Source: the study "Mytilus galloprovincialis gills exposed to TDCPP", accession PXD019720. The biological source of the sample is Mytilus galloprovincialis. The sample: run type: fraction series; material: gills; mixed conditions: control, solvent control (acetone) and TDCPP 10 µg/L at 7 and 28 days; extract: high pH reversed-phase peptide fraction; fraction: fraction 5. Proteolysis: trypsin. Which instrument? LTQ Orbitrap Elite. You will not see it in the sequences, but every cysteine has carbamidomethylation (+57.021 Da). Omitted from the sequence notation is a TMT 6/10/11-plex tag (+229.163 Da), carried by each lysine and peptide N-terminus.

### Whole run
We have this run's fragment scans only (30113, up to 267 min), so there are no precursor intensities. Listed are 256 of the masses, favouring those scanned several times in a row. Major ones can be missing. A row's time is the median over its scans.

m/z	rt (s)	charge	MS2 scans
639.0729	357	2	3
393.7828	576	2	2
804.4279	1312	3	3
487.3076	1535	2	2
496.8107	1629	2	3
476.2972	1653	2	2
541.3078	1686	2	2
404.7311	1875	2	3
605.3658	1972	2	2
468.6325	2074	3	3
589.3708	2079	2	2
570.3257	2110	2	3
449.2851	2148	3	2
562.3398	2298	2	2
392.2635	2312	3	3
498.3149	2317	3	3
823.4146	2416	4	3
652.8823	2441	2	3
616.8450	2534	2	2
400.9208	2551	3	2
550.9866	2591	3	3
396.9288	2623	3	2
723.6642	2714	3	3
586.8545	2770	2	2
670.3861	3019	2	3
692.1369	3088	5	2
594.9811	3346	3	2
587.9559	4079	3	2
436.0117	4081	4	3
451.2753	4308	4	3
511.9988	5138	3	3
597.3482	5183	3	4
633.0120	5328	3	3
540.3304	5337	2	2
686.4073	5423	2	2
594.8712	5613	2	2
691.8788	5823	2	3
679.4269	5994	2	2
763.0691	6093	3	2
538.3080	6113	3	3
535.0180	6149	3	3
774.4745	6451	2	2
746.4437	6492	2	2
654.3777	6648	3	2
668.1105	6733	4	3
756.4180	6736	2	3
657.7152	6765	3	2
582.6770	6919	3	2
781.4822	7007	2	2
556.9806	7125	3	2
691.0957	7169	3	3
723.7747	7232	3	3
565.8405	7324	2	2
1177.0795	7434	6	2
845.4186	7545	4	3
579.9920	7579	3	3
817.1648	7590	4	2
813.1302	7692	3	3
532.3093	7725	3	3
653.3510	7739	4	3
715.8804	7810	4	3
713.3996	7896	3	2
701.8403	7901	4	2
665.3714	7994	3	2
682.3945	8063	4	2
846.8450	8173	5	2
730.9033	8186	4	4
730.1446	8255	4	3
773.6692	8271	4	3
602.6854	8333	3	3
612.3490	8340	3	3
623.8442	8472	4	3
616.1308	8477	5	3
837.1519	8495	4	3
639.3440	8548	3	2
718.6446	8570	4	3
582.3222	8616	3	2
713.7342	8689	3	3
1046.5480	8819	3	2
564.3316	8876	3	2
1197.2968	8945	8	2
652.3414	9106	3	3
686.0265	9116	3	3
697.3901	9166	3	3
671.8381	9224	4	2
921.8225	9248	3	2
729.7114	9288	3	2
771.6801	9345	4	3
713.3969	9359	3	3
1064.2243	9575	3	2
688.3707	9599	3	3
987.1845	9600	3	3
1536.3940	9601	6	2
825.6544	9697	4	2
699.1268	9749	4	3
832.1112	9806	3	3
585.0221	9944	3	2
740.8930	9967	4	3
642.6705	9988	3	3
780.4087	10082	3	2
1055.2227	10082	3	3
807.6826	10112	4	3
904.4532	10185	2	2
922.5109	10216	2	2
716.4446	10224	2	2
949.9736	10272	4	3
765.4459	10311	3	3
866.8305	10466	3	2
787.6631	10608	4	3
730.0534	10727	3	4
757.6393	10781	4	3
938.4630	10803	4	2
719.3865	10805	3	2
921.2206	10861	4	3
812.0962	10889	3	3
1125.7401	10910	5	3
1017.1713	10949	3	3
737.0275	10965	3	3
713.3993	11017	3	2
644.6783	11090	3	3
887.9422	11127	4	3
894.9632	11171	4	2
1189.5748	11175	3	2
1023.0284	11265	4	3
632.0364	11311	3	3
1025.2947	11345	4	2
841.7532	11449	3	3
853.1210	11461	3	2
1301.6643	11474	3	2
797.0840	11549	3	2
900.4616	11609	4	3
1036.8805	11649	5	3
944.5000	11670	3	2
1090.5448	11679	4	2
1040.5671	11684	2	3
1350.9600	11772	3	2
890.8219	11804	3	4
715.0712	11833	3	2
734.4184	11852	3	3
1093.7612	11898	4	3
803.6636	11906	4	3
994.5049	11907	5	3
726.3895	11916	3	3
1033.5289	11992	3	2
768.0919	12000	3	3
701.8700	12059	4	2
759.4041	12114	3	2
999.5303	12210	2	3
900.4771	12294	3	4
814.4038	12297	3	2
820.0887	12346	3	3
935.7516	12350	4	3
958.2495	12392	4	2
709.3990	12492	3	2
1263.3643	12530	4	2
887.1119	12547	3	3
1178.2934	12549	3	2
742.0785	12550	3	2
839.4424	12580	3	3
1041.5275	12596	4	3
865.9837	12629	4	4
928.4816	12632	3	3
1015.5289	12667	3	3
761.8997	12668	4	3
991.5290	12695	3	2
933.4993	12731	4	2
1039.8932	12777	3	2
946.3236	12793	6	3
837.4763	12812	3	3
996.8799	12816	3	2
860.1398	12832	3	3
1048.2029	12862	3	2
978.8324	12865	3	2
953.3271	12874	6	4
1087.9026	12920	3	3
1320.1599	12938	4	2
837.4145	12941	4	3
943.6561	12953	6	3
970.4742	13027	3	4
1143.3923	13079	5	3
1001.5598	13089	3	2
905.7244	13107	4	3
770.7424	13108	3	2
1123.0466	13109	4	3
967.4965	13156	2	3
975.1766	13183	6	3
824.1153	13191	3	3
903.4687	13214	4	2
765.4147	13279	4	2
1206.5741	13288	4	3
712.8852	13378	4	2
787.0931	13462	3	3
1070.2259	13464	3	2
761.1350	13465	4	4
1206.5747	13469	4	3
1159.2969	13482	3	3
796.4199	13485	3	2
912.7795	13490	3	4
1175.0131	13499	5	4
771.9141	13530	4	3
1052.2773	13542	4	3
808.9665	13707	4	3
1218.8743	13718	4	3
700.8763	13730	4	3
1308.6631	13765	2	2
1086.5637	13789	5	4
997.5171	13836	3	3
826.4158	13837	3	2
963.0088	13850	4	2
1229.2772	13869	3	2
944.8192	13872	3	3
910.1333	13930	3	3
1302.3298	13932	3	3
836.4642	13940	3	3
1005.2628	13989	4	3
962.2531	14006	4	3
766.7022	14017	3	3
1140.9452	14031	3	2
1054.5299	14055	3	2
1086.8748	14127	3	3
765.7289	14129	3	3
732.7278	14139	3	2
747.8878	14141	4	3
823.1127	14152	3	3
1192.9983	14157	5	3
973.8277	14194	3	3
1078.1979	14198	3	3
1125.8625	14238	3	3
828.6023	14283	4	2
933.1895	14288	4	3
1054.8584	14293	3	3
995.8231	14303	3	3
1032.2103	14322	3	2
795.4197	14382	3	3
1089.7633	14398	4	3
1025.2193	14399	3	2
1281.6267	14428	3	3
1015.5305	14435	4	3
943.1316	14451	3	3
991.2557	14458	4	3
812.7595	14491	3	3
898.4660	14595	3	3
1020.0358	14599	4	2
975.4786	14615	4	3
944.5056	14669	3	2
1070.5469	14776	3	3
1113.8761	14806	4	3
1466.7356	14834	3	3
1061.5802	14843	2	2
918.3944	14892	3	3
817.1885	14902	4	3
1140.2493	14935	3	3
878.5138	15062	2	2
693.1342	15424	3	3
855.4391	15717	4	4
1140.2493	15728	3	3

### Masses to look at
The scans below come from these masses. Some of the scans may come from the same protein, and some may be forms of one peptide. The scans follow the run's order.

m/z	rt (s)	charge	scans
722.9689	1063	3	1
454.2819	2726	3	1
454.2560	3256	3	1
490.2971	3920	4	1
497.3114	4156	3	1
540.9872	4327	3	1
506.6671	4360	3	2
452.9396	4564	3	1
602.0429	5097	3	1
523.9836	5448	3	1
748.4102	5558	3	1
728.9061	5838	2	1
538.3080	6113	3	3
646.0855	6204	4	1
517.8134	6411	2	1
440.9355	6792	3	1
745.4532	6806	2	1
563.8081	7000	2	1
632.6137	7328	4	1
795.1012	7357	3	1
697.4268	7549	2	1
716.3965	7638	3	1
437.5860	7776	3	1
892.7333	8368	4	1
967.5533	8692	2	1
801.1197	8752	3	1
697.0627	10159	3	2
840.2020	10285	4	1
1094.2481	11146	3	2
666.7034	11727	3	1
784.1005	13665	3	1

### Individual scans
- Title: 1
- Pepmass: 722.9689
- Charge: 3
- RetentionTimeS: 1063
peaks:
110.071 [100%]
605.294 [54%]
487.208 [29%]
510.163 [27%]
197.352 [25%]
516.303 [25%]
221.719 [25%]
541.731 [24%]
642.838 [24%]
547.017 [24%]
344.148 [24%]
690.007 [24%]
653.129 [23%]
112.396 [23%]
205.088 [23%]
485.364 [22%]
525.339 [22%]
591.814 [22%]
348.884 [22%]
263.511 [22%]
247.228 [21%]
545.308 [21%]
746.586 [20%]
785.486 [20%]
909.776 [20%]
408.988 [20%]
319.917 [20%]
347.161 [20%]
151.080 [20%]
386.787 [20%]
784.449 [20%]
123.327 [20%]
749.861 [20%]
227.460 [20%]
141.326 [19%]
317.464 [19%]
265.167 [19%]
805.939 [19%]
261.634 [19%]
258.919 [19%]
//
Proposed sequence: no reliable match

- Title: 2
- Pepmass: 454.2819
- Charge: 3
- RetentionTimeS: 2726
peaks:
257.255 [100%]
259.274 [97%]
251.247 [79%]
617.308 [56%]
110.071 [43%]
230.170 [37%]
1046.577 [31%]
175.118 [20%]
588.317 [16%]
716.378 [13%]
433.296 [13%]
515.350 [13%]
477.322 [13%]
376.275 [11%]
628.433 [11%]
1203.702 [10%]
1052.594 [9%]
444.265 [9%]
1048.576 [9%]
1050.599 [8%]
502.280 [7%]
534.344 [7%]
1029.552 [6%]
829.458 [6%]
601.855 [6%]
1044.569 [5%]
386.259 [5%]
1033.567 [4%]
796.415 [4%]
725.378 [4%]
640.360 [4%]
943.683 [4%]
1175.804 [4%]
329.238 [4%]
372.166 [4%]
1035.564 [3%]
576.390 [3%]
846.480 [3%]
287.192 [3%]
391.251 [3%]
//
Proposed sequence: GSQDVIKR
Confidence: 0.99
Close rivals: none in contention
Protein: Coatomer subunit gamma (MGAL_10B001934, A0A8B6BSR2)
Matched peaks: 175.118: y1, 287.192: b1, 502.280: b3, 617.308: b4, 716.378: b5, 829.458: b6, 515.350: y2-NH3, 628.433: y3-NH3, 230.170: intact tag

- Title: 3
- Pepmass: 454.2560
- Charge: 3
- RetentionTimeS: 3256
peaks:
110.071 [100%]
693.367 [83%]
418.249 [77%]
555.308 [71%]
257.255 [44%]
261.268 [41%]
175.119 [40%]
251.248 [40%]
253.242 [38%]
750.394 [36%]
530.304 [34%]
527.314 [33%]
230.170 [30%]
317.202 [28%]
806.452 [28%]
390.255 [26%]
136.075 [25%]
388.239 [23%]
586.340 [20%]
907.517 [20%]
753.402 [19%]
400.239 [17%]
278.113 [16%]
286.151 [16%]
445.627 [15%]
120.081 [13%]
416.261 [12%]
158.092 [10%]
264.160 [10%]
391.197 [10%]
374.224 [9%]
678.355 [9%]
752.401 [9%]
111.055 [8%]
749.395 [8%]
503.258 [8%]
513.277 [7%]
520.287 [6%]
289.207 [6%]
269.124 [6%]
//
Proposed sequence: STHIYNLQR
Confidence: 0.99
Close rivals: none in contention
Protein: Coiled-coil domain-containing protein 170 (MGAL_10B083858, A0A8B6BSQ3)
Matched peaks: 175.119: y1, 416.261: y3, 530.304: y4, 693.367: y5, 806.452: y6, 317.202: b1, 418.249: b2, 555.308: b3, 158.092: y1-NH3, 286.151: y2-NH3, 513.277: y4-NH3, 400.239: b2-H2O, 289.207: a1, 390.255: a2, 527.314: a3, 278.113: internal YN, 391.197: internal IYN, 110.071: imm. H, 136.075: imm. Y, 230.170: intact tag

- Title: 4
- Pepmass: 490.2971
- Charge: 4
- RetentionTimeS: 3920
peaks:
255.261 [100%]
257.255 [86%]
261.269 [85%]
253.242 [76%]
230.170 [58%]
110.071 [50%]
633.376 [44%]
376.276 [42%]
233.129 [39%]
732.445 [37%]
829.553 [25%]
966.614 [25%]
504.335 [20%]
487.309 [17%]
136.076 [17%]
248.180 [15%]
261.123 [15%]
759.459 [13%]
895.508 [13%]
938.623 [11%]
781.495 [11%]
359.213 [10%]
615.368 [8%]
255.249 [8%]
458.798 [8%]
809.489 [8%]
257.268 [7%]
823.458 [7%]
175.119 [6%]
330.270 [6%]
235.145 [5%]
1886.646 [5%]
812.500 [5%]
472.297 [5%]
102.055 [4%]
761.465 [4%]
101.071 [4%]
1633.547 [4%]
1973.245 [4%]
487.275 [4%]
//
Proposed sequence: EIKHPYVEQK
Confidence: 0.99
Close rivals: none in contention
Protein: Caspase family p20 domain-containing protein (MGAL_10B031483, A0A8B6CGE4)
Matched peaks: 376.276: y1, 504.335: y2, 633.376: y3, 732.445: y4, 895.508: y5, 359.213: b1, 472.297: b2, 829.553: b3, 966.614: b4, 487.309: y2-NH3, 615.368: y3-H2O, 938.623: a4, 101.071: imm. Q, 102.055: imm. E, 110.071: imm. H, 136.076: imm. Y, 230.170: intact tag

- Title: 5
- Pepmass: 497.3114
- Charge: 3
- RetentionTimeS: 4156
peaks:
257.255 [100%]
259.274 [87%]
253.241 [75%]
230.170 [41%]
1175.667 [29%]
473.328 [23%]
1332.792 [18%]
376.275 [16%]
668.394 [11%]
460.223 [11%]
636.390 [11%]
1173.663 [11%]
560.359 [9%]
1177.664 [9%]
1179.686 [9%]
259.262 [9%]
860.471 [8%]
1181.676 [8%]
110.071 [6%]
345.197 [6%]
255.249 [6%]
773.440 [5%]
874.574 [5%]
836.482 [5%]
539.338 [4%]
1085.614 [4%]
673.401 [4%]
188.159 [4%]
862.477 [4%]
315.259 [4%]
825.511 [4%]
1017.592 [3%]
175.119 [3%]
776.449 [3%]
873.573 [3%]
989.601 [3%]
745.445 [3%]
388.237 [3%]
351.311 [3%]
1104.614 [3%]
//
Proposed sequence: DDKLSPK
Confidence: 0.90
Close rivals: none in contention
Protein: Radixin (MGAL_10B004859, A0A8B6D4L6)
Matched peaks: 376.275: y1, 473.328: y2, 560.359: y3, 345.197: b1, 460.223: b2, 1017.592: b5, 989.601: a5, 230.170: intact tag

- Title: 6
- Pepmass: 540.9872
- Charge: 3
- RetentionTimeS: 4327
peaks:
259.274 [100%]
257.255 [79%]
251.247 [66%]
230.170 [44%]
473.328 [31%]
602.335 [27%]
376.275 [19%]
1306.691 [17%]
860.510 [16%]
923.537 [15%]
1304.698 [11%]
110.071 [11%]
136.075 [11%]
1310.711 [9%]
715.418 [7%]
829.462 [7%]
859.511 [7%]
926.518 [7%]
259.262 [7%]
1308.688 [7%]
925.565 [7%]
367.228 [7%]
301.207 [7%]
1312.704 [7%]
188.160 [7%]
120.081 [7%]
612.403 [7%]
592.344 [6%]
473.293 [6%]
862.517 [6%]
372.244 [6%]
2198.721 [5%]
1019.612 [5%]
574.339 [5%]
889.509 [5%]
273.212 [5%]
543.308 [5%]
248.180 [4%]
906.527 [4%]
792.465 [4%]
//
Proposed sequence: AATEINYRPK
Confidence: 0.99
Close rivals: none in contention
Protein: Caspase family p20 domain-containing protein (MGAL_10B031483, A0A8B6CGE4)
Matched peaks: 376.275: y1, 473.328: y2, 906.527: y5, 1019.612: y6, 301.207: b1, 372.244: b2, 473.293: b3, 602.335: b4, 715.418: b5, 829.462: b6, 612.403: y3-NH3, 889.509: y5-NH3, 273.212: a1, 574.339: a4, 136.075: imm. Y, 230.170: intact tag

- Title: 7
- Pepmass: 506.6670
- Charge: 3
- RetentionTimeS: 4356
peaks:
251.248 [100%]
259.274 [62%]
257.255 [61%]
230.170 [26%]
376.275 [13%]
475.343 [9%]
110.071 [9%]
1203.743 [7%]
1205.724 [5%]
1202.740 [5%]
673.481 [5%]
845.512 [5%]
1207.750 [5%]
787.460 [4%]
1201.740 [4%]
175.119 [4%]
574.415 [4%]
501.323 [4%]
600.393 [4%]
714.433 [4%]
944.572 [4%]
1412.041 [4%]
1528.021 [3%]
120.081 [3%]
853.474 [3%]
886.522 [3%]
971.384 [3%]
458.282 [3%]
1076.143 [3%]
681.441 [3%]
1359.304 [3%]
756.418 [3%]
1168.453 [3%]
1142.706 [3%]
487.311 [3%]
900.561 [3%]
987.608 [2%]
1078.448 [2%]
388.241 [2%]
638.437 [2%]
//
Proposed sequence: KEEVVVK
Confidence: 0.90
Close rivals: none in contention
Protein: Translation initiation factor 5B (MGAL_10B091535, A0A8B6DLN3)
Matched peaks: 376.275: y1, 475.343: y2, 574.415: y3, 673.481: y4, 845.512: b3, 944.572: b4, 1142.706: b6, 230.170: intact tag

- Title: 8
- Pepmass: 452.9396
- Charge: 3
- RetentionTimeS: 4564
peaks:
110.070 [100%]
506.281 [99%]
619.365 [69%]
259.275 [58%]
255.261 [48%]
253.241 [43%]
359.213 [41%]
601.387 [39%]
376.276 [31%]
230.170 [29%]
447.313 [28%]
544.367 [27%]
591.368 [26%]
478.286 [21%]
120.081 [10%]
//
Proposed sequence: EFIHGPAK
Confidence: 0.99
Close rivals: none in contention
Protein: Protein arginine N-methyltransferase (A0A126Q9B4)
Matched peaks: 376.276: y1, 447.313: y2, 544.367: y3, 601.387: y4, 359.213: b1, 506.281: b2, 619.365: b3, 478.286: a2, 591.368: a3, 110.070: imm. H, 120.081: imm. F, 230.170: intact tag

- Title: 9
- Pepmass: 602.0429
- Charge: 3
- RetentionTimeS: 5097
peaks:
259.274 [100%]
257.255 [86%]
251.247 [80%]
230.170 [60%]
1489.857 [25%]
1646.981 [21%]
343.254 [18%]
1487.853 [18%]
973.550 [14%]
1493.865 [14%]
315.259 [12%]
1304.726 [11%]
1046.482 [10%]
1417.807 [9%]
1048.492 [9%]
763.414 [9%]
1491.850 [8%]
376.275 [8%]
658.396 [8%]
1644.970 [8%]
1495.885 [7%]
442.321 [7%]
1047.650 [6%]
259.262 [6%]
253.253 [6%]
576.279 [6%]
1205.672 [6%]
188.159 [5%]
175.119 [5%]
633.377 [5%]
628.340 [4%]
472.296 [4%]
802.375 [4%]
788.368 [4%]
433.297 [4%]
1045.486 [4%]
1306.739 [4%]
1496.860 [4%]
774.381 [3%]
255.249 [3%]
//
Proposed sequence: LVSEVGKEQK
Confidence: 0.90
Close rivals: none in contention
Protein: Coiled-coil domain-containing protein 170 (MGAL_10B083858, A0A8B6BSQ3)
Matched peaks: 376.275: y1, 633.377: y3, 1047.650: y5, 343.254: b1, 442.321: b2, 658.396: b4, 315.259: a1, 230.170: intact tag

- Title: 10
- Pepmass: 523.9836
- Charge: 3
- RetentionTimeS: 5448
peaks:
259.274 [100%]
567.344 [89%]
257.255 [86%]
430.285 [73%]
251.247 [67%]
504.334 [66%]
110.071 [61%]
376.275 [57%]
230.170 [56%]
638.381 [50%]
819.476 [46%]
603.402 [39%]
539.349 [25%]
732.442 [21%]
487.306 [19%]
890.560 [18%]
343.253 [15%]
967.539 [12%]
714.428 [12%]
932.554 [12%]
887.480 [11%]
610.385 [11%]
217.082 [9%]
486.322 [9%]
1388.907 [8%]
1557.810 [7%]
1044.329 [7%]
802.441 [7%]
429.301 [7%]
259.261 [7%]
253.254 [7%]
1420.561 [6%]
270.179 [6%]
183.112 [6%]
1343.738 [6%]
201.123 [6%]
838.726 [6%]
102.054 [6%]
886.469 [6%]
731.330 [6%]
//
Proposed sequence: LSHALSEVQK
Confidence: 0.99
Close rivals: none in contention
Protein: KH domain-containing, RNA-binding, signal transduction-associated protein 2 (MGAL_10B024109, A0A8B6BSC1)
Matched peaks: 376.275: y1, 504.334: y2, 603.402: y3, 732.442: y4, 819.476: y5, 932.554: y6, 343.253: b1, 430.285: b2, 567.344: b3, 638.381: b4, 967.539: b7, 486.322: y2-H2O, 487.306: y2-NH3, 714.428: y4-H2O, 802.441: y5-NH3, 539.349: a3, 610.385: a4, 183.112: internal LS-H2O, 201.123: internal LS, 217.082: internal SE, 102.054: imm. E, 110.071: imm. H, 230.170: intact tag

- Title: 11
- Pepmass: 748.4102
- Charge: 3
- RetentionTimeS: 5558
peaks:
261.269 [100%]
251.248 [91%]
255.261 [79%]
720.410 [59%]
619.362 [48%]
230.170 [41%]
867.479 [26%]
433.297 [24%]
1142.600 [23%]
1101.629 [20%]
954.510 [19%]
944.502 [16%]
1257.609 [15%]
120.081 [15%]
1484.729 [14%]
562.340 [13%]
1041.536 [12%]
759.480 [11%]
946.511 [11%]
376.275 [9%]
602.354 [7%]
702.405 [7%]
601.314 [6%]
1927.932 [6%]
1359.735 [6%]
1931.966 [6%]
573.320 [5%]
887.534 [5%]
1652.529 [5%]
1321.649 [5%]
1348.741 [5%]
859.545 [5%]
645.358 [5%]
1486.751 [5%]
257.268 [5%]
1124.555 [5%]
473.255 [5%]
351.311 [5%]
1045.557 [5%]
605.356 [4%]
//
Proposed sequence: GKDGAVDTSSFTGEGK
Confidence: 0.99
Close rivals: none in contention
Protein: protein-disulfide reductase (MGAL_10B069306, A0A8B6C4N8)
Matched peaks: 376.275: y1, 433.297: y2, 562.340: y3, 619.362: y4, 720.410: y5, 867.479: y6, 954.510: y7, 1041.536: y8, 1142.600: y9, 1257.609: y10, 1484.729: y13, 759.480: b3, 887.534: b5, 1101.629: b7, 645.358: b9(2+), 702.405: y5-H2O, 859.545: a5, 120.081: imm. F, 230.170: intact tag

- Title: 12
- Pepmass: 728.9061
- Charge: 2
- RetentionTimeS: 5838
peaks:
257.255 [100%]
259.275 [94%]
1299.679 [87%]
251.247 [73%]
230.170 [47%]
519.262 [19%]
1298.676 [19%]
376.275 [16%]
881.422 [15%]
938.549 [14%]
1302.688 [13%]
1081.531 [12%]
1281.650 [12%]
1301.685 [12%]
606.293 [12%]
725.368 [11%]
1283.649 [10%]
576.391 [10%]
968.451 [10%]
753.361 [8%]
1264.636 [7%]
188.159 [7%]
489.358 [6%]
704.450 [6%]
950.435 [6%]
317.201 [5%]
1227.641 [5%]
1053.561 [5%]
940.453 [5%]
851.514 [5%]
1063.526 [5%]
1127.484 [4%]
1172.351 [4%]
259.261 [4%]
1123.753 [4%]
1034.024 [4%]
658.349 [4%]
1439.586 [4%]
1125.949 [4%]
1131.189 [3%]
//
Proposed sequence: SSDSFQSLK
Confidence: 0.99
Close rivals: none in contention
Protein: Cohesin complex subunit SA-1/2 (MGAL_10B055876, A0A8B6F8G9)
Matched peaks: 376.275: y1, 489.358: y2, 576.391: y3, 704.450: y4, 851.514: y5, 938.549: y6, 317.201: b1, 519.262: b3, 606.293: b4, 753.361: b5, 881.422: b6, 968.451: b7, 1081.531: b8, 950.435: b7-H2O, 1063.526: b8-H2O, 725.368: a5, 940.453: a7, 230.170: intact tag

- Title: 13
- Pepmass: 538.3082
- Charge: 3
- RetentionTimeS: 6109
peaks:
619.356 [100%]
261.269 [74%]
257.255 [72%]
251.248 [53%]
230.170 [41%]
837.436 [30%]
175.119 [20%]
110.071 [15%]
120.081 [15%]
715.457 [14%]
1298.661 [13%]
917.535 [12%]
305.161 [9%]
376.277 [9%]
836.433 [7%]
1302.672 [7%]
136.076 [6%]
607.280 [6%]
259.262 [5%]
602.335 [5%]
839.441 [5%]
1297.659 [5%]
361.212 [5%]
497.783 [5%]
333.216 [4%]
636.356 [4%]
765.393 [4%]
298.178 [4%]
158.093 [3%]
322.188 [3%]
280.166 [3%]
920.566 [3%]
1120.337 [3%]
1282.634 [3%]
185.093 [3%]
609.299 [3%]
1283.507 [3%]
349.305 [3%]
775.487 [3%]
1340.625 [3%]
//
Proposed sequence: EKYDPSLFR
Confidence: 0.90
Close rivals: none in contention
Protein: W2 domain-containing protein (MGAL_10B054127, A0A8B6D9H8)
Matched peaks: 175.119: y1, 322.188: y2, 619.356: y5, 497.783: b4(2+), 158.093: y1-NH3, 305.161: y2-NH3, 602.335: y5-NH3, 280.166: internal PSL-H2O, 298.178: internal PSL, 636.356: internal KYD, 120.081: imm. F, 136.076: imm. Y, 230.170: intact tag

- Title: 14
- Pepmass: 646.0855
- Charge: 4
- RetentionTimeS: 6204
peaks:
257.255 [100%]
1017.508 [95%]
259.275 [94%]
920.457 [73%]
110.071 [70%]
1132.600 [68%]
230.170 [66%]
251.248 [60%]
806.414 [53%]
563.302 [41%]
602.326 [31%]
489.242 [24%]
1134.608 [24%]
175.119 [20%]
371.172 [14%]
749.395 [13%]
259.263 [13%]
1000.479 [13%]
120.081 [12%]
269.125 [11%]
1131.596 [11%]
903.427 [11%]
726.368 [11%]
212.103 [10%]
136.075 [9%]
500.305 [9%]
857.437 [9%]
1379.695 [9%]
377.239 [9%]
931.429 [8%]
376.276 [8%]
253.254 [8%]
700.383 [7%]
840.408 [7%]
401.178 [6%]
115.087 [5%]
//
Proposed sequence: FADYNKETHPNGFLANER
Confidence: 0.99
Close rivals: none in contention
Protein: Radixin (MGAL_10B004859, A0A8B6D4L6)
Matched peaks: 175.119: y1, 489.242: y4, 602.326: y5, 749.395: y6, 806.414: y7, 920.457: y8, 1017.508: y9, 377.239: b1, 563.302: b3, 726.368: b4, 840.408: b5, 401.178: y3-NH3, 903.427: y8-NH3, 1000.479: y9-NH3, 212.103: internal PN, 269.125: internal PNG, 110.071: imm. H, 120.081: imm. F, 136.075: imm. Y, 230.170: intact tag

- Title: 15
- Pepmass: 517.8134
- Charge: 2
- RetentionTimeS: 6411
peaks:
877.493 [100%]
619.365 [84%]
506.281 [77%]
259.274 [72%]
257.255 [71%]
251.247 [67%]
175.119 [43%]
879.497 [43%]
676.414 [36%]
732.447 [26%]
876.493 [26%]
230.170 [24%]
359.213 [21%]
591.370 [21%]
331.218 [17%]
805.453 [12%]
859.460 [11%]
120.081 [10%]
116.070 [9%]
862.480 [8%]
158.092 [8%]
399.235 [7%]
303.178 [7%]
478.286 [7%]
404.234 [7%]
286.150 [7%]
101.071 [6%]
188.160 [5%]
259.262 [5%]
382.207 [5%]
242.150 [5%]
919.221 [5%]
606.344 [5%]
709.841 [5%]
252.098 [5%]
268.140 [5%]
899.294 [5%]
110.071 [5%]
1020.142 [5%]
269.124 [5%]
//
Proposed sequence: EFLLAGR
Confidence: 0.95
Close rivals: none in contention
Protein: Solute carrier family 5 (Sodium-dependent multivitamin transporter), member 6 (MGAL_10B037339, A0A8B6E333)
Matched peaks: 175.119: y1, 303.178: y3, 676.414: y6, 359.213: b1, 506.281: b2, 619.365: b3, 732.447: b4, 158.092: y1-NH3, 286.150: y3-NH3, 399.235: y4-NH3, 331.218: a1, 478.286: a2, 591.370: a3, 242.150: internal LAG, 120.081: imm. F, 230.170: intact tag

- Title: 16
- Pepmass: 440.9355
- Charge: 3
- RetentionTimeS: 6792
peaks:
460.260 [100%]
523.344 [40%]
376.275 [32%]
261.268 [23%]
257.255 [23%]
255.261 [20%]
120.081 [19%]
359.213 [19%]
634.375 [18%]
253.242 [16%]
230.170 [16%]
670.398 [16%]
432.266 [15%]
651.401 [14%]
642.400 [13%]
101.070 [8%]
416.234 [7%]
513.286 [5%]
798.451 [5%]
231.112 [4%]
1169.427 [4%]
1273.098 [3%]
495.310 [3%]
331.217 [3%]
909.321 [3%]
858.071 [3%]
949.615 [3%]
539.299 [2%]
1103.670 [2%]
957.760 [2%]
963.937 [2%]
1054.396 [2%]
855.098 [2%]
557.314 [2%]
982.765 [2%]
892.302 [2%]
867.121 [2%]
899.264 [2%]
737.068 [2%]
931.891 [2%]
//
Proposed sequence: ETPLQFK
Confidence: 0.99
Close rivals: none in contention
Protein: Radixin (MGAL_10B004859, A0A8B6D4L6)
Matched peaks: 376.275: y1, 523.344: y2, 651.401: y3, 359.213: b1, 460.260: b2, 557.314: b3, 670.398: b4, 798.451: b5, 634.375: y3-NH3, 539.299: b3-H2O, 331.217: a1, 432.266: a2, 642.400: a4, 101.070: imm. Q, 120.081: imm. F, 230.170: intact tag

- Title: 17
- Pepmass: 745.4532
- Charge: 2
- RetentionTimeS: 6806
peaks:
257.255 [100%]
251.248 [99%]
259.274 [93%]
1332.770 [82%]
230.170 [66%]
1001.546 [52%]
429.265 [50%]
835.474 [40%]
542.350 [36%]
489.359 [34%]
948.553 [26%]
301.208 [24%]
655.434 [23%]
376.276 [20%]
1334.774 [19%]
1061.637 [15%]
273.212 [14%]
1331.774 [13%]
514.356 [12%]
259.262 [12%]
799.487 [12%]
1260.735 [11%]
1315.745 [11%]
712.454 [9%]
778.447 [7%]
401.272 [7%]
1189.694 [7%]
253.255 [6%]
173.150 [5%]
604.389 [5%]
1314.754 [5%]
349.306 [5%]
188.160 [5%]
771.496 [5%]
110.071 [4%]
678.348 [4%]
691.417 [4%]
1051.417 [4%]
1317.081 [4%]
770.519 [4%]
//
Proposed sequence: AQLLGSSDIK
Confidence: 0.99
Close rivals: none in contention
Protein: Coiled-coil domain-containing protein 170 (MGAL_10B083858, A0A8B6BSQ3)
Matched peaks: 376.276: y1, 489.359: y2, 604.389: y3, 691.417: y4, 778.447: y5, 835.474: y6, 948.553: y7, 1061.637: y8, 1189.694: y9, 301.208: b1, 429.265: b2, 542.350: b3, 655.434: b4, 712.454: b5, 799.487: b6, 1001.546: b8, 273.212: a1, 401.272: a2, 514.356: a3, 771.496: a6, 230.170: intact tag

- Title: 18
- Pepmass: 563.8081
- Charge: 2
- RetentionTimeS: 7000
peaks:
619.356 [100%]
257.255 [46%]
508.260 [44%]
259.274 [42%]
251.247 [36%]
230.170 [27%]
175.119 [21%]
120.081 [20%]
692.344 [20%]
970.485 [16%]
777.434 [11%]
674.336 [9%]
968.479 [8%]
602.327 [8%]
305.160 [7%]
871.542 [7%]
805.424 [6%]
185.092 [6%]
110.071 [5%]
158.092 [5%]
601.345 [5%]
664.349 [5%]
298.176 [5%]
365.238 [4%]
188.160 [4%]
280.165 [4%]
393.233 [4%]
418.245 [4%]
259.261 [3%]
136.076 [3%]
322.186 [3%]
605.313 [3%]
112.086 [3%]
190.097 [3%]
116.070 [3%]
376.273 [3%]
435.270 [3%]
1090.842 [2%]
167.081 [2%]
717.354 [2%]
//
Against scan 13, the neutral mass is about 486.30 Da lighter. The peaks in common include that scan's y1, y2 and y5.
Proposed sequence: YDPSLFR
Confidence: 0.99
Close rivals: none in contention
Protein: W2 domain-containing protein (MGAL_10B054127, A0A8B6D9H8)
Matched peaks: 175.119: y1, 322.186: y2, 435.270: y3, 619.356: y5, 393.233: b1, 508.260: b2, 605.313: b3, 692.344: b4, 805.424: b5, 158.092: y1-NH3, 305.160: y2-NH3, 418.245: y3-NH3, 601.345: y5-H2O, 602.327: y5-NH3, 717.354: y6-NH3, 674.336: b4-H2O, 365.238: a1, 664.349: a4, 777.434: a5, 167.081: internal PS-H2O, 185.092: internal PS, 280.165: internal PSL-H2O, 298.176: internal PSL, 112.086: imm. R-NH3, 120.081: imm. F, 136.076: imm. Y, 230.170: intact tag

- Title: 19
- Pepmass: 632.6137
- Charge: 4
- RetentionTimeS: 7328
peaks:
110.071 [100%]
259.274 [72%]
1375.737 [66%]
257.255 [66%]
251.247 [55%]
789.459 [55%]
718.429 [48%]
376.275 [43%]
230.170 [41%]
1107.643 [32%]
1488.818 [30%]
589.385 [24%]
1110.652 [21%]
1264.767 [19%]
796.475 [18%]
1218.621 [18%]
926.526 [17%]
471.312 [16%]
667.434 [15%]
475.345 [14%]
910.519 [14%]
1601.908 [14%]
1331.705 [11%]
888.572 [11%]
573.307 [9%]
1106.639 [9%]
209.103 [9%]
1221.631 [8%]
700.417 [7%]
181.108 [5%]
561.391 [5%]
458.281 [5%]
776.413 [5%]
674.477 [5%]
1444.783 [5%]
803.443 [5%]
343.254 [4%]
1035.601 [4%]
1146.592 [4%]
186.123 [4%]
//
Proposed sequence: IDDKATASDLLHAENVK
Confidence: 0.99
Close rivals: none in contention
Protein: a variant or close relative of Radixin (MGAL_10B004859, A0A8B6D4L6)
Matched peaks: 376.275: y1, 475.345: y2, 589.385: y3, 718.429: y4, 789.459: y5, 926.526: y6, 343.254: b1, 458.281: b2, 573.307: b3, 1375.737: b9, 1488.818: b10, 1601.908: b11, 700.417: y4-H2O, 181.108: internal HA-CO, 209.103: internal HA, 110.071: imm. H, 230.170: intact tag

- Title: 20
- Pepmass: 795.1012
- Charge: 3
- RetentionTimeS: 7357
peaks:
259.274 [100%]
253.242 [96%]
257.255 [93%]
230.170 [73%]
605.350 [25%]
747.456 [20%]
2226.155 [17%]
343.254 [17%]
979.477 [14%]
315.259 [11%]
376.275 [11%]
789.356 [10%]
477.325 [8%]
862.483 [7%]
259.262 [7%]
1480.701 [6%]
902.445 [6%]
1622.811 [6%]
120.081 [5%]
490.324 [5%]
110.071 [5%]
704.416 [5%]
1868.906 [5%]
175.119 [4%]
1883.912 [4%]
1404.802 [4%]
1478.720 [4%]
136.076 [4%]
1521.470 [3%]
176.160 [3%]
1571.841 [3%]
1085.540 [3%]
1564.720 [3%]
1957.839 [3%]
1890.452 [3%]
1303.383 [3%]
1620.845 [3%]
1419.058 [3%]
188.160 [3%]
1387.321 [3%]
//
Proposed sequence: IFDVCDANKDGNVTK
Confidence: 0.99
Close rivals: none in contention
Protein: Sulfhydryl light chain (MGAL_10B003648, A0A8B6FBT9)
Matched peaks: 376.275: y1, 477.325: y2, 747.456: y5, 862.483: y6, 343.254: b1, 490.324: b2, 605.350: b3, 704.416: b4, 979.477: b6, 315.259: a1, 120.081: imm. F, 230.170: intact tag

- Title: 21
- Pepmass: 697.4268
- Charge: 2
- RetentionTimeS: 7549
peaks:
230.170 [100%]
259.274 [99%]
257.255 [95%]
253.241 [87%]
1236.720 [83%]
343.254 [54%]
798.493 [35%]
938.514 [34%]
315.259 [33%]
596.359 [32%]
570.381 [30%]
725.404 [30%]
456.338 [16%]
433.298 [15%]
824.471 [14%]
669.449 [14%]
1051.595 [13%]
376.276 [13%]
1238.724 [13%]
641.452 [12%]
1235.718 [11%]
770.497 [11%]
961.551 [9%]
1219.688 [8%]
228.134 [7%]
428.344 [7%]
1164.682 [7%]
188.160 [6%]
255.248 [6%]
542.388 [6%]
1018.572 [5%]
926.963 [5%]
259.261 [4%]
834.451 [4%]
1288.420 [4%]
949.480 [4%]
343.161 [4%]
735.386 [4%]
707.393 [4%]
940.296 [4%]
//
Proposed sequence: LINVEYGK
Confidence: 0.99
Close rivals: none in contention
Protein: Large ribosomal subunit protein eL14 (MGAL_10B086281, A0A8B6G756)
Matched peaks: 376.276: y1, 433.298: y2, 596.359: y3, 725.404: y4, 824.471: y5, 938.514: y6, 1051.595: y7, 343.254: b1, 456.338: b2, 570.381: b3, 669.449: b4, 798.493: b5, 961.551: b6, 1018.572: b7, 707.393: y4-H2O, 315.259: a1, 428.344: a2, 542.388: a3, 641.452: a4, 770.497: a5, 343.161: internal NVE, 230.170: intact tag

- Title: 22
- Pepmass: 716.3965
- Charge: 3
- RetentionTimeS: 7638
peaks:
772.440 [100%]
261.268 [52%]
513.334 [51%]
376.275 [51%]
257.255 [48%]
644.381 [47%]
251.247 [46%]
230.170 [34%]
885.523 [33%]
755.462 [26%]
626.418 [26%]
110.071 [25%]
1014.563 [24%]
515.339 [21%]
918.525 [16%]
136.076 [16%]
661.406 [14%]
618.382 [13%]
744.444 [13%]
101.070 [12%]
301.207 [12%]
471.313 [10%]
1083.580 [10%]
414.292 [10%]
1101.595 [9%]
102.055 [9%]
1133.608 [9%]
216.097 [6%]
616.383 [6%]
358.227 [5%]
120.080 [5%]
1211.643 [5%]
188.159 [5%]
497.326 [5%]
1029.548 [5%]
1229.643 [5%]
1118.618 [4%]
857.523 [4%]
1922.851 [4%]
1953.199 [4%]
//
Proposed sequence: ALTEQLESQYELHK
Confidence: 0.99
Close rivals: none in contention
Protein: Coiled-coil domain-containing protein 170 (MGAL_10B083858, A0A8B6BSQ3)
Matched peaks: 376.275: y1, 513.334: y2, 626.418: y3, 755.462: y4, 918.525: y5, 1133.608: y7, 301.207: b1, 414.292: b2, 515.339: b3, 644.381: b4, 772.440: b5, 885.523: b6, 1014.563: b7, 1101.595: b8, 1029.548: y6-NH3, 497.326: b3-H2O, 1083.580: b8-H2O, 1211.643: b9-H2O, 616.383: a4, 744.444: a5, 857.523: a6, 216.097: internal SQ, 101.070: imm. Q, 102.055: imm. E, 110.071: imm. H, 136.076: imm. Y, 230.170: intact tag

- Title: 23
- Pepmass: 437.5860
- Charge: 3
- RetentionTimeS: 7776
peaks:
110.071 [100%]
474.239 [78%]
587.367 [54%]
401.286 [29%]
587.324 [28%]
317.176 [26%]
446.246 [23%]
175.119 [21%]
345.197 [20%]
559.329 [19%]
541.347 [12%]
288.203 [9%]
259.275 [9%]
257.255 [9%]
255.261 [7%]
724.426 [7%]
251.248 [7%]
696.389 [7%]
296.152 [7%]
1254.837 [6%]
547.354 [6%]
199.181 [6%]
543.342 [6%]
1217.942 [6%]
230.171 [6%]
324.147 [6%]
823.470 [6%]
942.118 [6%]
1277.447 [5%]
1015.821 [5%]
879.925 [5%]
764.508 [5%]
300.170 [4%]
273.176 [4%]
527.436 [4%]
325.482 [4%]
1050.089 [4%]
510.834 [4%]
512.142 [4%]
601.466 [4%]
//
Proposed sequence: DEIHWLLR
Confidence: 0.99
Close rivals: none in contention
Protein: NCK-associated protein 1 (MGAL_10B018105, A0A8B6H369)
Matched peaks: 175.119: y1, 288.203: y2, 401.286: y3, 587.367: y4, 724.426: y5, 345.197: b1, 474.239: b2, 587.324: b3, 446.246: a2, 559.329: a3, 296.152: internal HW-CO, 300.170: internal WL, 324.147: internal HW, 110.071: imm. H, 230.171: intact tag

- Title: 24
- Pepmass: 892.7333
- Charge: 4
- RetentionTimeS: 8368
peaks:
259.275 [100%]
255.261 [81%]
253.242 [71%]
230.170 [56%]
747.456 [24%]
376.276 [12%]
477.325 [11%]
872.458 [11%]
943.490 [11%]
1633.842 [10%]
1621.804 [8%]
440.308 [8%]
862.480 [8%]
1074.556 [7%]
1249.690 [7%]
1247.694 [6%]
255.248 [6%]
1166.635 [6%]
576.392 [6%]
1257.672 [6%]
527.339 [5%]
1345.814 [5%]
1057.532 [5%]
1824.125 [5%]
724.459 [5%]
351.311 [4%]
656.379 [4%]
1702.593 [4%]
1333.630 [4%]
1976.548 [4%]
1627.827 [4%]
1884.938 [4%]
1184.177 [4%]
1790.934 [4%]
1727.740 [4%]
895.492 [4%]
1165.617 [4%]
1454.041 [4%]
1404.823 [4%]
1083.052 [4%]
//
Against scan 20, the neutral mass is about 1184.62 Da heavier. The peaks in common include that scan's y1, y2, y5 and y6.
Proposed sequence: PISESEANKIFDVCDANKDGNVTK
Confidence: 0.99
Close rivals: none in contention
Protein: Sulfhydryl light chain (MGAL_10B003648, A0A8B6FBT9)
Matched peaks: 376.276: y1, 477.325: y2, 576.392: y3, 747.456: y5, 862.480: y6, 1404.823: y9, 440.308: b2, 527.339: b3, 656.379: b4, 872.458: b6, 943.490: b7, 1057.532: b8, 895.492: b12(2+), 1247.694: y16-NH3(2+), 230.170: intact tag

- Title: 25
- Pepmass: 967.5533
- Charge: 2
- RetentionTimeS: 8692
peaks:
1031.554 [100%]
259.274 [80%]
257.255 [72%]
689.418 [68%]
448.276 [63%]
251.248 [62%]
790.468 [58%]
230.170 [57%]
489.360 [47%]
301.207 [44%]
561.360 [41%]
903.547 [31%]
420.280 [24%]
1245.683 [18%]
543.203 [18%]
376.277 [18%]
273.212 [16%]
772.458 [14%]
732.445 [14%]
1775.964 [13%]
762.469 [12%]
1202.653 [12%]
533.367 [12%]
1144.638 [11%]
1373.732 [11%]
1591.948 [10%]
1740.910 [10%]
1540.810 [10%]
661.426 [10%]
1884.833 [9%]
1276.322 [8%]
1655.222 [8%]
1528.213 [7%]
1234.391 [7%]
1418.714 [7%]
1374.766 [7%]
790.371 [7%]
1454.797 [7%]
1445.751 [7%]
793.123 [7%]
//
Proposed sequence: AFIQTLPSDQDIK
Confidence: 0.99
Close rivals: none in contention
Protein: CLIC N-terminal domain-containing protein (MGAL_10B092320A, A0A8B6C045)
Matched peaks: 376.277: y1, 489.360: y2, 732.445: y4, 1031.554: y7, 1144.638: y8, 1245.683: y9, 1373.732: y10, 301.207: b1, 448.276: b2, 561.360: b3, 689.418: b4, 790.468: b5, 903.547: b6, 1202.653: b9, 1445.751: b11, 772.458: b5-H2O, 1540.810: b12-H2O, 273.212: a1, 420.280: a2, 533.367: a3, 661.426: a4, 762.469: a5, 543.203: internal PSDQD, 230.170: intact tag

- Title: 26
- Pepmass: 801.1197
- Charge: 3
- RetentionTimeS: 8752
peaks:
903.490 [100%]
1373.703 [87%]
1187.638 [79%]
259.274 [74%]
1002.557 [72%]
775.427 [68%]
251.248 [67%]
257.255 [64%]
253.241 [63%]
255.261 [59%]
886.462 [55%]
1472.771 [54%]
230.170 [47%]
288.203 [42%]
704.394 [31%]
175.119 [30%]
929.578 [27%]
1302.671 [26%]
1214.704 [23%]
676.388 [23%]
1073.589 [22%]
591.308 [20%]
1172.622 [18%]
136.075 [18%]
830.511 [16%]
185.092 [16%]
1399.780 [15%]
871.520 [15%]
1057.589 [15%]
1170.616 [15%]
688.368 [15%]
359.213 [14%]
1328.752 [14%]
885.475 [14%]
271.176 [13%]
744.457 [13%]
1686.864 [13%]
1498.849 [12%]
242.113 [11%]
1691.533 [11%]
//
Proposed sequence: EKNVVADNAVQALSSELR
Confidence: 0.99
Close rivals: none in contention
Protein: Coiled-coil domain-containing protein 170 (MGAL_10B083858, A0A8B6BSQ3)
Matched peaks: 175.119: y1, 288.203: y2, 591.308: y5, 704.394: y6, 775.427: y7, 903.490: y8, 1002.557: y9, 1073.589: y10, 1187.638: y11, 1302.671: y12, 1373.703: y13, 1472.771: y14, 359.213: b1, 830.511: b3, 929.578: b4, 1214.704: b7, 1328.752: b8, 1399.780: b9, 1498.849: b10, 1057.589: b16(2+), 271.176: y2-NH3, 885.475: y8-H2O, 886.462: y8-NH3, 1170.616: y11-NH3, 230.170: intact tag

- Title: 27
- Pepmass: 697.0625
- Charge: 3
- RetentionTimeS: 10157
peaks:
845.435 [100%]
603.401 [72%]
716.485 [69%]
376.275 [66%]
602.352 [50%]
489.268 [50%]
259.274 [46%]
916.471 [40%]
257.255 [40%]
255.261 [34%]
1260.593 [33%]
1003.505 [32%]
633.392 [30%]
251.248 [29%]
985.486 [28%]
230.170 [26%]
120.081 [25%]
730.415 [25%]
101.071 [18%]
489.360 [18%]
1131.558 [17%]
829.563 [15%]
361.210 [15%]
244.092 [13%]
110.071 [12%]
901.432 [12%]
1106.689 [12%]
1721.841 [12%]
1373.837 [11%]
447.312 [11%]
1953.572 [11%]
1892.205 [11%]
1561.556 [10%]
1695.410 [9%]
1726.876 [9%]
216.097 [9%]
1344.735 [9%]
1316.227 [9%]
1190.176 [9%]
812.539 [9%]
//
Proposed sequence: MQLQDASQEIINLK
Confidence: 0.99
Close rivals: none in contention
Protein: Coiled-coil domain-containing protein 170 (MGAL_10B083858, A0A8B6BSQ3)
Matched peaks: 376.275: y1, 489.360: y2, 603.401: y3, 716.485: y4, 829.563: y5, 361.210: b1, 489.268: b2, 602.352: b3, 730.415: b4, 845.435: b5, 916.471: b6, 1003.505: b7, 1131.558: b8, 1260.593: b9, 812.539: y5-NH3, 985.486: b7-H2O, 216.097: internal SQ, 244.092: internal QD, 101.071: imm. Q, 230.170: intact tag

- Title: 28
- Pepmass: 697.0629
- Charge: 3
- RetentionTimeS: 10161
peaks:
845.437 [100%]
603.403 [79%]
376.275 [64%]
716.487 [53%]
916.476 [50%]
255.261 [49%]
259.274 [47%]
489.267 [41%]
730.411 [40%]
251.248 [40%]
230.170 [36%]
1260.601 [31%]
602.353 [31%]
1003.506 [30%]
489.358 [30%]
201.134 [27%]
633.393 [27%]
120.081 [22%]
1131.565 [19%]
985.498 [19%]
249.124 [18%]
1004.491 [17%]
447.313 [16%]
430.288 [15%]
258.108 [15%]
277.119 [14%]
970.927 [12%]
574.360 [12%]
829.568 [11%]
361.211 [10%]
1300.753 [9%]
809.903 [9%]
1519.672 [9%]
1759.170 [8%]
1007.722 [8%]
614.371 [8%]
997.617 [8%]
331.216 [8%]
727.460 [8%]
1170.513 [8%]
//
The same precursor as scan 27 and at about the same time. Shared peaks include scan 27's b7, b8, b9, y1, y2, y3, y4 and y5.
Proposed sequence: MQLQDASQEIINLK
Confidence: 0.99
Close rivals: none in contention
Protein: Coiled-coil domain-containing protein 170 (MGAL_10B083858, A0A8B6BSQ3)
Matched peaks: 376.275: y1, 489.358: y2, 603.403: y3, 716.487: y4, 829.568: y5, 361.211: b1, 489.267: b2, 602.353: b3, 730.411: b4, 845.437: b5, 916.476: b6, 1003.506: b7, 1131.565: b8, 1260.601: b9, 985.498: b7-H2O, 574.360: a3, 258.108: internal QE, 230.170: intact tag

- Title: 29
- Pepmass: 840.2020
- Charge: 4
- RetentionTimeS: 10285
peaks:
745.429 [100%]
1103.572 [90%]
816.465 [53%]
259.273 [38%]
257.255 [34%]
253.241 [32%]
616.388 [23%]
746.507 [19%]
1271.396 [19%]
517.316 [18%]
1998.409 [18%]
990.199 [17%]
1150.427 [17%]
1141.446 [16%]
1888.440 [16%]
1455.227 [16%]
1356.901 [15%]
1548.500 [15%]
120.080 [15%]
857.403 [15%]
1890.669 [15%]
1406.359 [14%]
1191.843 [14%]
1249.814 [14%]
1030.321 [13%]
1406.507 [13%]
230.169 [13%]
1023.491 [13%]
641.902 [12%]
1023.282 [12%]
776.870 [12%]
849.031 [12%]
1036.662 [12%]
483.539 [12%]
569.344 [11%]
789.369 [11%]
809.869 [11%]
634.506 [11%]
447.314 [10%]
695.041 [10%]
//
Proposed sequence: SISVEAATDIFM(+15.99)GLDDNKDDKITR
Confidence: 0.90
Close rivals: none in contention
Protein: Sulfhydryl light chain (MGAL_10B003648, A0A8B6FBT9)
Matched peaks: 746.507: y4, 517.316: b3, 616.388: b4, 745.429: b5, 816.465: b6, 1103.572: b9, 120.080: imm. F, 230.169: intact tag

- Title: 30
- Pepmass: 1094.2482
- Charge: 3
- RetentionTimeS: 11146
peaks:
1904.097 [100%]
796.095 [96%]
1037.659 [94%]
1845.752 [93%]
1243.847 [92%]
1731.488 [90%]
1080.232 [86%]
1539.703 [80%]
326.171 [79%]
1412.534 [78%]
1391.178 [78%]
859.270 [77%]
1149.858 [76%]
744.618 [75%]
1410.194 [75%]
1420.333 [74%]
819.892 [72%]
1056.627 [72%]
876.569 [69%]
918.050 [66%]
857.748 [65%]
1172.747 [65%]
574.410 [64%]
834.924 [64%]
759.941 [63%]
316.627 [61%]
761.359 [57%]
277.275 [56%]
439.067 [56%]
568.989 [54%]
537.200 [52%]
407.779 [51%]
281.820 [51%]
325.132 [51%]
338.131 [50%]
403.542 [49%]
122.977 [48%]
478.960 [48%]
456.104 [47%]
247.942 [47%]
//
Proposed sequence: none found

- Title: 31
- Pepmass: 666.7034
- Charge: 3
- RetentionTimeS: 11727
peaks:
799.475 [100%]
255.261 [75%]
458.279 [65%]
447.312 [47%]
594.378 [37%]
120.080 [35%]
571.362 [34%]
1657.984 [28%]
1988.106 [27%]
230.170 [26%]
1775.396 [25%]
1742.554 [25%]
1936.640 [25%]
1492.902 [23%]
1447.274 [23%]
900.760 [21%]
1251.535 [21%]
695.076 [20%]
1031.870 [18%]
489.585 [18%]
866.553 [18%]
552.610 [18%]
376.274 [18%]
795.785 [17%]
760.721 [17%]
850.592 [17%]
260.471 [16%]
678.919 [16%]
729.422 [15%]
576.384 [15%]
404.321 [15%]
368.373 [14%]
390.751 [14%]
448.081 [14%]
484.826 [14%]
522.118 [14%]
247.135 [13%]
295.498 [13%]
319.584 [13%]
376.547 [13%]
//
Proposed sequence: IDLIDFDGNTAFAK
Confidence: 0.90
Close rivals: none in contention
Protein: Fibrinogen C-terminal domain-containing protein (MGAL_10B087842, A0A8B6GJ00)
Matched peaks: 376.274: y1, 447.312: y2, 594.378: y3, 458.279: b2, 571.362: b3, 799.475: b5, 120.080: imm. F, 230.170: intact tag

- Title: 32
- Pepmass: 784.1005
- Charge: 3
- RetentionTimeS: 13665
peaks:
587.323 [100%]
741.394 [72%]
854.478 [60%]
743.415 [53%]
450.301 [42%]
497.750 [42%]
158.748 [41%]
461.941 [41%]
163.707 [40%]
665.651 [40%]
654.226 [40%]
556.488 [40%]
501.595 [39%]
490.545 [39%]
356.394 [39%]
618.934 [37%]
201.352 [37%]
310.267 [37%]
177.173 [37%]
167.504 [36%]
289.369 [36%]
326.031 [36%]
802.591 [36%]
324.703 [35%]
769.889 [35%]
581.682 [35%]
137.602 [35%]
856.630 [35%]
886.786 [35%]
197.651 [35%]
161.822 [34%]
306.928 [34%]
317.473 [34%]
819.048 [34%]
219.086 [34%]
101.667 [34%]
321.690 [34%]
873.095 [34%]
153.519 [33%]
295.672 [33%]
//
Proposed sequence: ELDPGLEEPIATLIWATPR
Confidence: 0.60
Close rivals: none in contention
Protein: IST1 homolog (MGAL_10B034749, A0A8B6EWB6), if the peptide is right
Matched peaks: 743.415: y6, 587.323: b3, 741.394: b5, 854.478: b6

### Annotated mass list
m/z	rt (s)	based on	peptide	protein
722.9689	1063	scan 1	unassigned	-
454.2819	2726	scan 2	GSQDVIKR	Coatomer subunit gamma (A0A8B6BSR2)
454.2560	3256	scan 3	STHIYNLQR	Coiled-coil domain-containing protein 170 (A0A8B6BSQ3)
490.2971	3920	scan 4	EIKHPYVEQK	Caspase family p20 domain-containing protein (A0A8B6CGE4)
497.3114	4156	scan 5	DDKLSPK	Radixin (A0A8B6D4L6)
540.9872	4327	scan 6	AATEINYRPK	Caspase family p20 domain-containing protein (A0A8B6CGE4)
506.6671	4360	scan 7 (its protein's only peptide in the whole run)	KEEVVVK	Translation initiation factor 5B (A0A8B6DLN3) (rests on one peptide)
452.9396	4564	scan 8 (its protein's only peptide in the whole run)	EFIHGPAK	Protein arginine N-methyltransferase (A0A126Q9B4) (rests on one peptide)
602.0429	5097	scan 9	LVSEVGKEQK	Coiled-coil domain-containing protein 170 (A0A8B6BSQ3)
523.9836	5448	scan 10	LSHALSEVQK	KH domain-containing, RNA-binding, signal transduction-associated protein 2 (A0A8B6BSC1)
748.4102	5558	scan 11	GKDGAVDTSSFTGEGK	protein-disulfide reductase (A0A8B6C4N8)
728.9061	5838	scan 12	SSDSFQSLK	Cohesin complex subunit SA-1/2 (A0A8B6F8G9)
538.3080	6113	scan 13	EKYDPSLFR	W2 domain-containing protein (A0A8B6D9H8)
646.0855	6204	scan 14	FADYNKETHPNGFLANER	Radixin (A0A8B6D4L6)
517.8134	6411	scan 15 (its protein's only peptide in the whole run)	EFLLAGR	Solute carrier family 5 (Sodium-dependent multivitamin transporter), member 6 (A0A8B6E333) (rests on one peptide)
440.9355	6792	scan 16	ETPLQFK	Radixin (A0A8B6D4L6)
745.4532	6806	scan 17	AQLLGSSDIK	Coiled-coil domain-containing protein 170 (A0A8B6BSQ3)
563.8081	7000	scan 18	YDPSLFR	W2 domain-containing protein (A0A8B6D9H8)
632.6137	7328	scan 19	IDDKATASDLLHAENVK	a variant or close relative of Radixin (A0A8B6D4L6)
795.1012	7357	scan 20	IFDVCDANKDGNVTK	Sulfhydryl light chain (A0A8B6FBT9)
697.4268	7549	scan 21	LINVEYGK	Large ribosomal subunit protein eL14 (A0A8B6G756)
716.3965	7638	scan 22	ALTEQLESQYELHK	Coiled-coil domain-containing protein 170 (A0A8B6BSQ3)
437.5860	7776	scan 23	DEIHWLLR	NCK-associated protein 1 (A0A8B6H369)
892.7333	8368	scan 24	PISESEANKIFDVCDANKDGNVTK	Sulfhydryl light chain (A0A8B6FBT9)
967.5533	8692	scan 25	AFIQTLPSDQDIK	CLIC N-terminal domain-containing protein (A0A8B6C045)
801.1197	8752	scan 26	EKNVVADNAVQALSSELR	Coiled-coil domain-containing protein 170 (A0A8B6BSQ3)
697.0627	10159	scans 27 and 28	MQLQDASQEIINLK	Coiled-coil domain-containing protein 170 (A0A8B6BSQ3)
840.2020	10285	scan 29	SISVEAATDIFM(+15.99)GLDDNKDDKITR	Sulfhydryl light chain (A0A8B6FBT9)
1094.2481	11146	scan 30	unassigned	-
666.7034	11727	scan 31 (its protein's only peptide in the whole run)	IDLIDFDGNTAFAK	Fibrinogen C-terminal domain-containing protein (A0A8B6GJ00) (rests on one peptide)
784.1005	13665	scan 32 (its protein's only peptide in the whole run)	ELDPGLEEPIATLIWATPR (uncertain)	IST1 homolog (A0A8B6EWB6), if the peptide is right (rests on one peptide)

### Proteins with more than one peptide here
- Scans 3, 9, 17, 22, 26, 27 and 28: 6 peptides of Coiled-coil domain-containing protein 170 (MGAL_10B083858, A0A8B6BSQ3). These scans cover residues 339-348, 480-493, 585-593, 652-675 and 722-739 of its 861 residues.
- Scans 4 and 6: 2 peptides of Caspase family p20 domain-containing protein (MGAL_10B031483, A0A8B6CGE4). These scans cover residues 189-198 and 227-236 of its 337 residues.
- Scans 5, 14, 16 and 19: 4 peptides of Radixin (MGAL_10B004859, A0A8B6D4L6) or of its close relatives.
- Scans 13 and 18: 2 peptides of W2 domain-containing protein (MGAL_10B054127, A0A8B6D9H8). These scans cover residues 24-32 of its 419 residues.
- Scans 20, 24 and 29: 3 peptides of Sulfhydryl light chain (MGAL_10B003648, A0A8B6FBT9). These scans cover residues 2-25 and 39-62 of its 137 residues.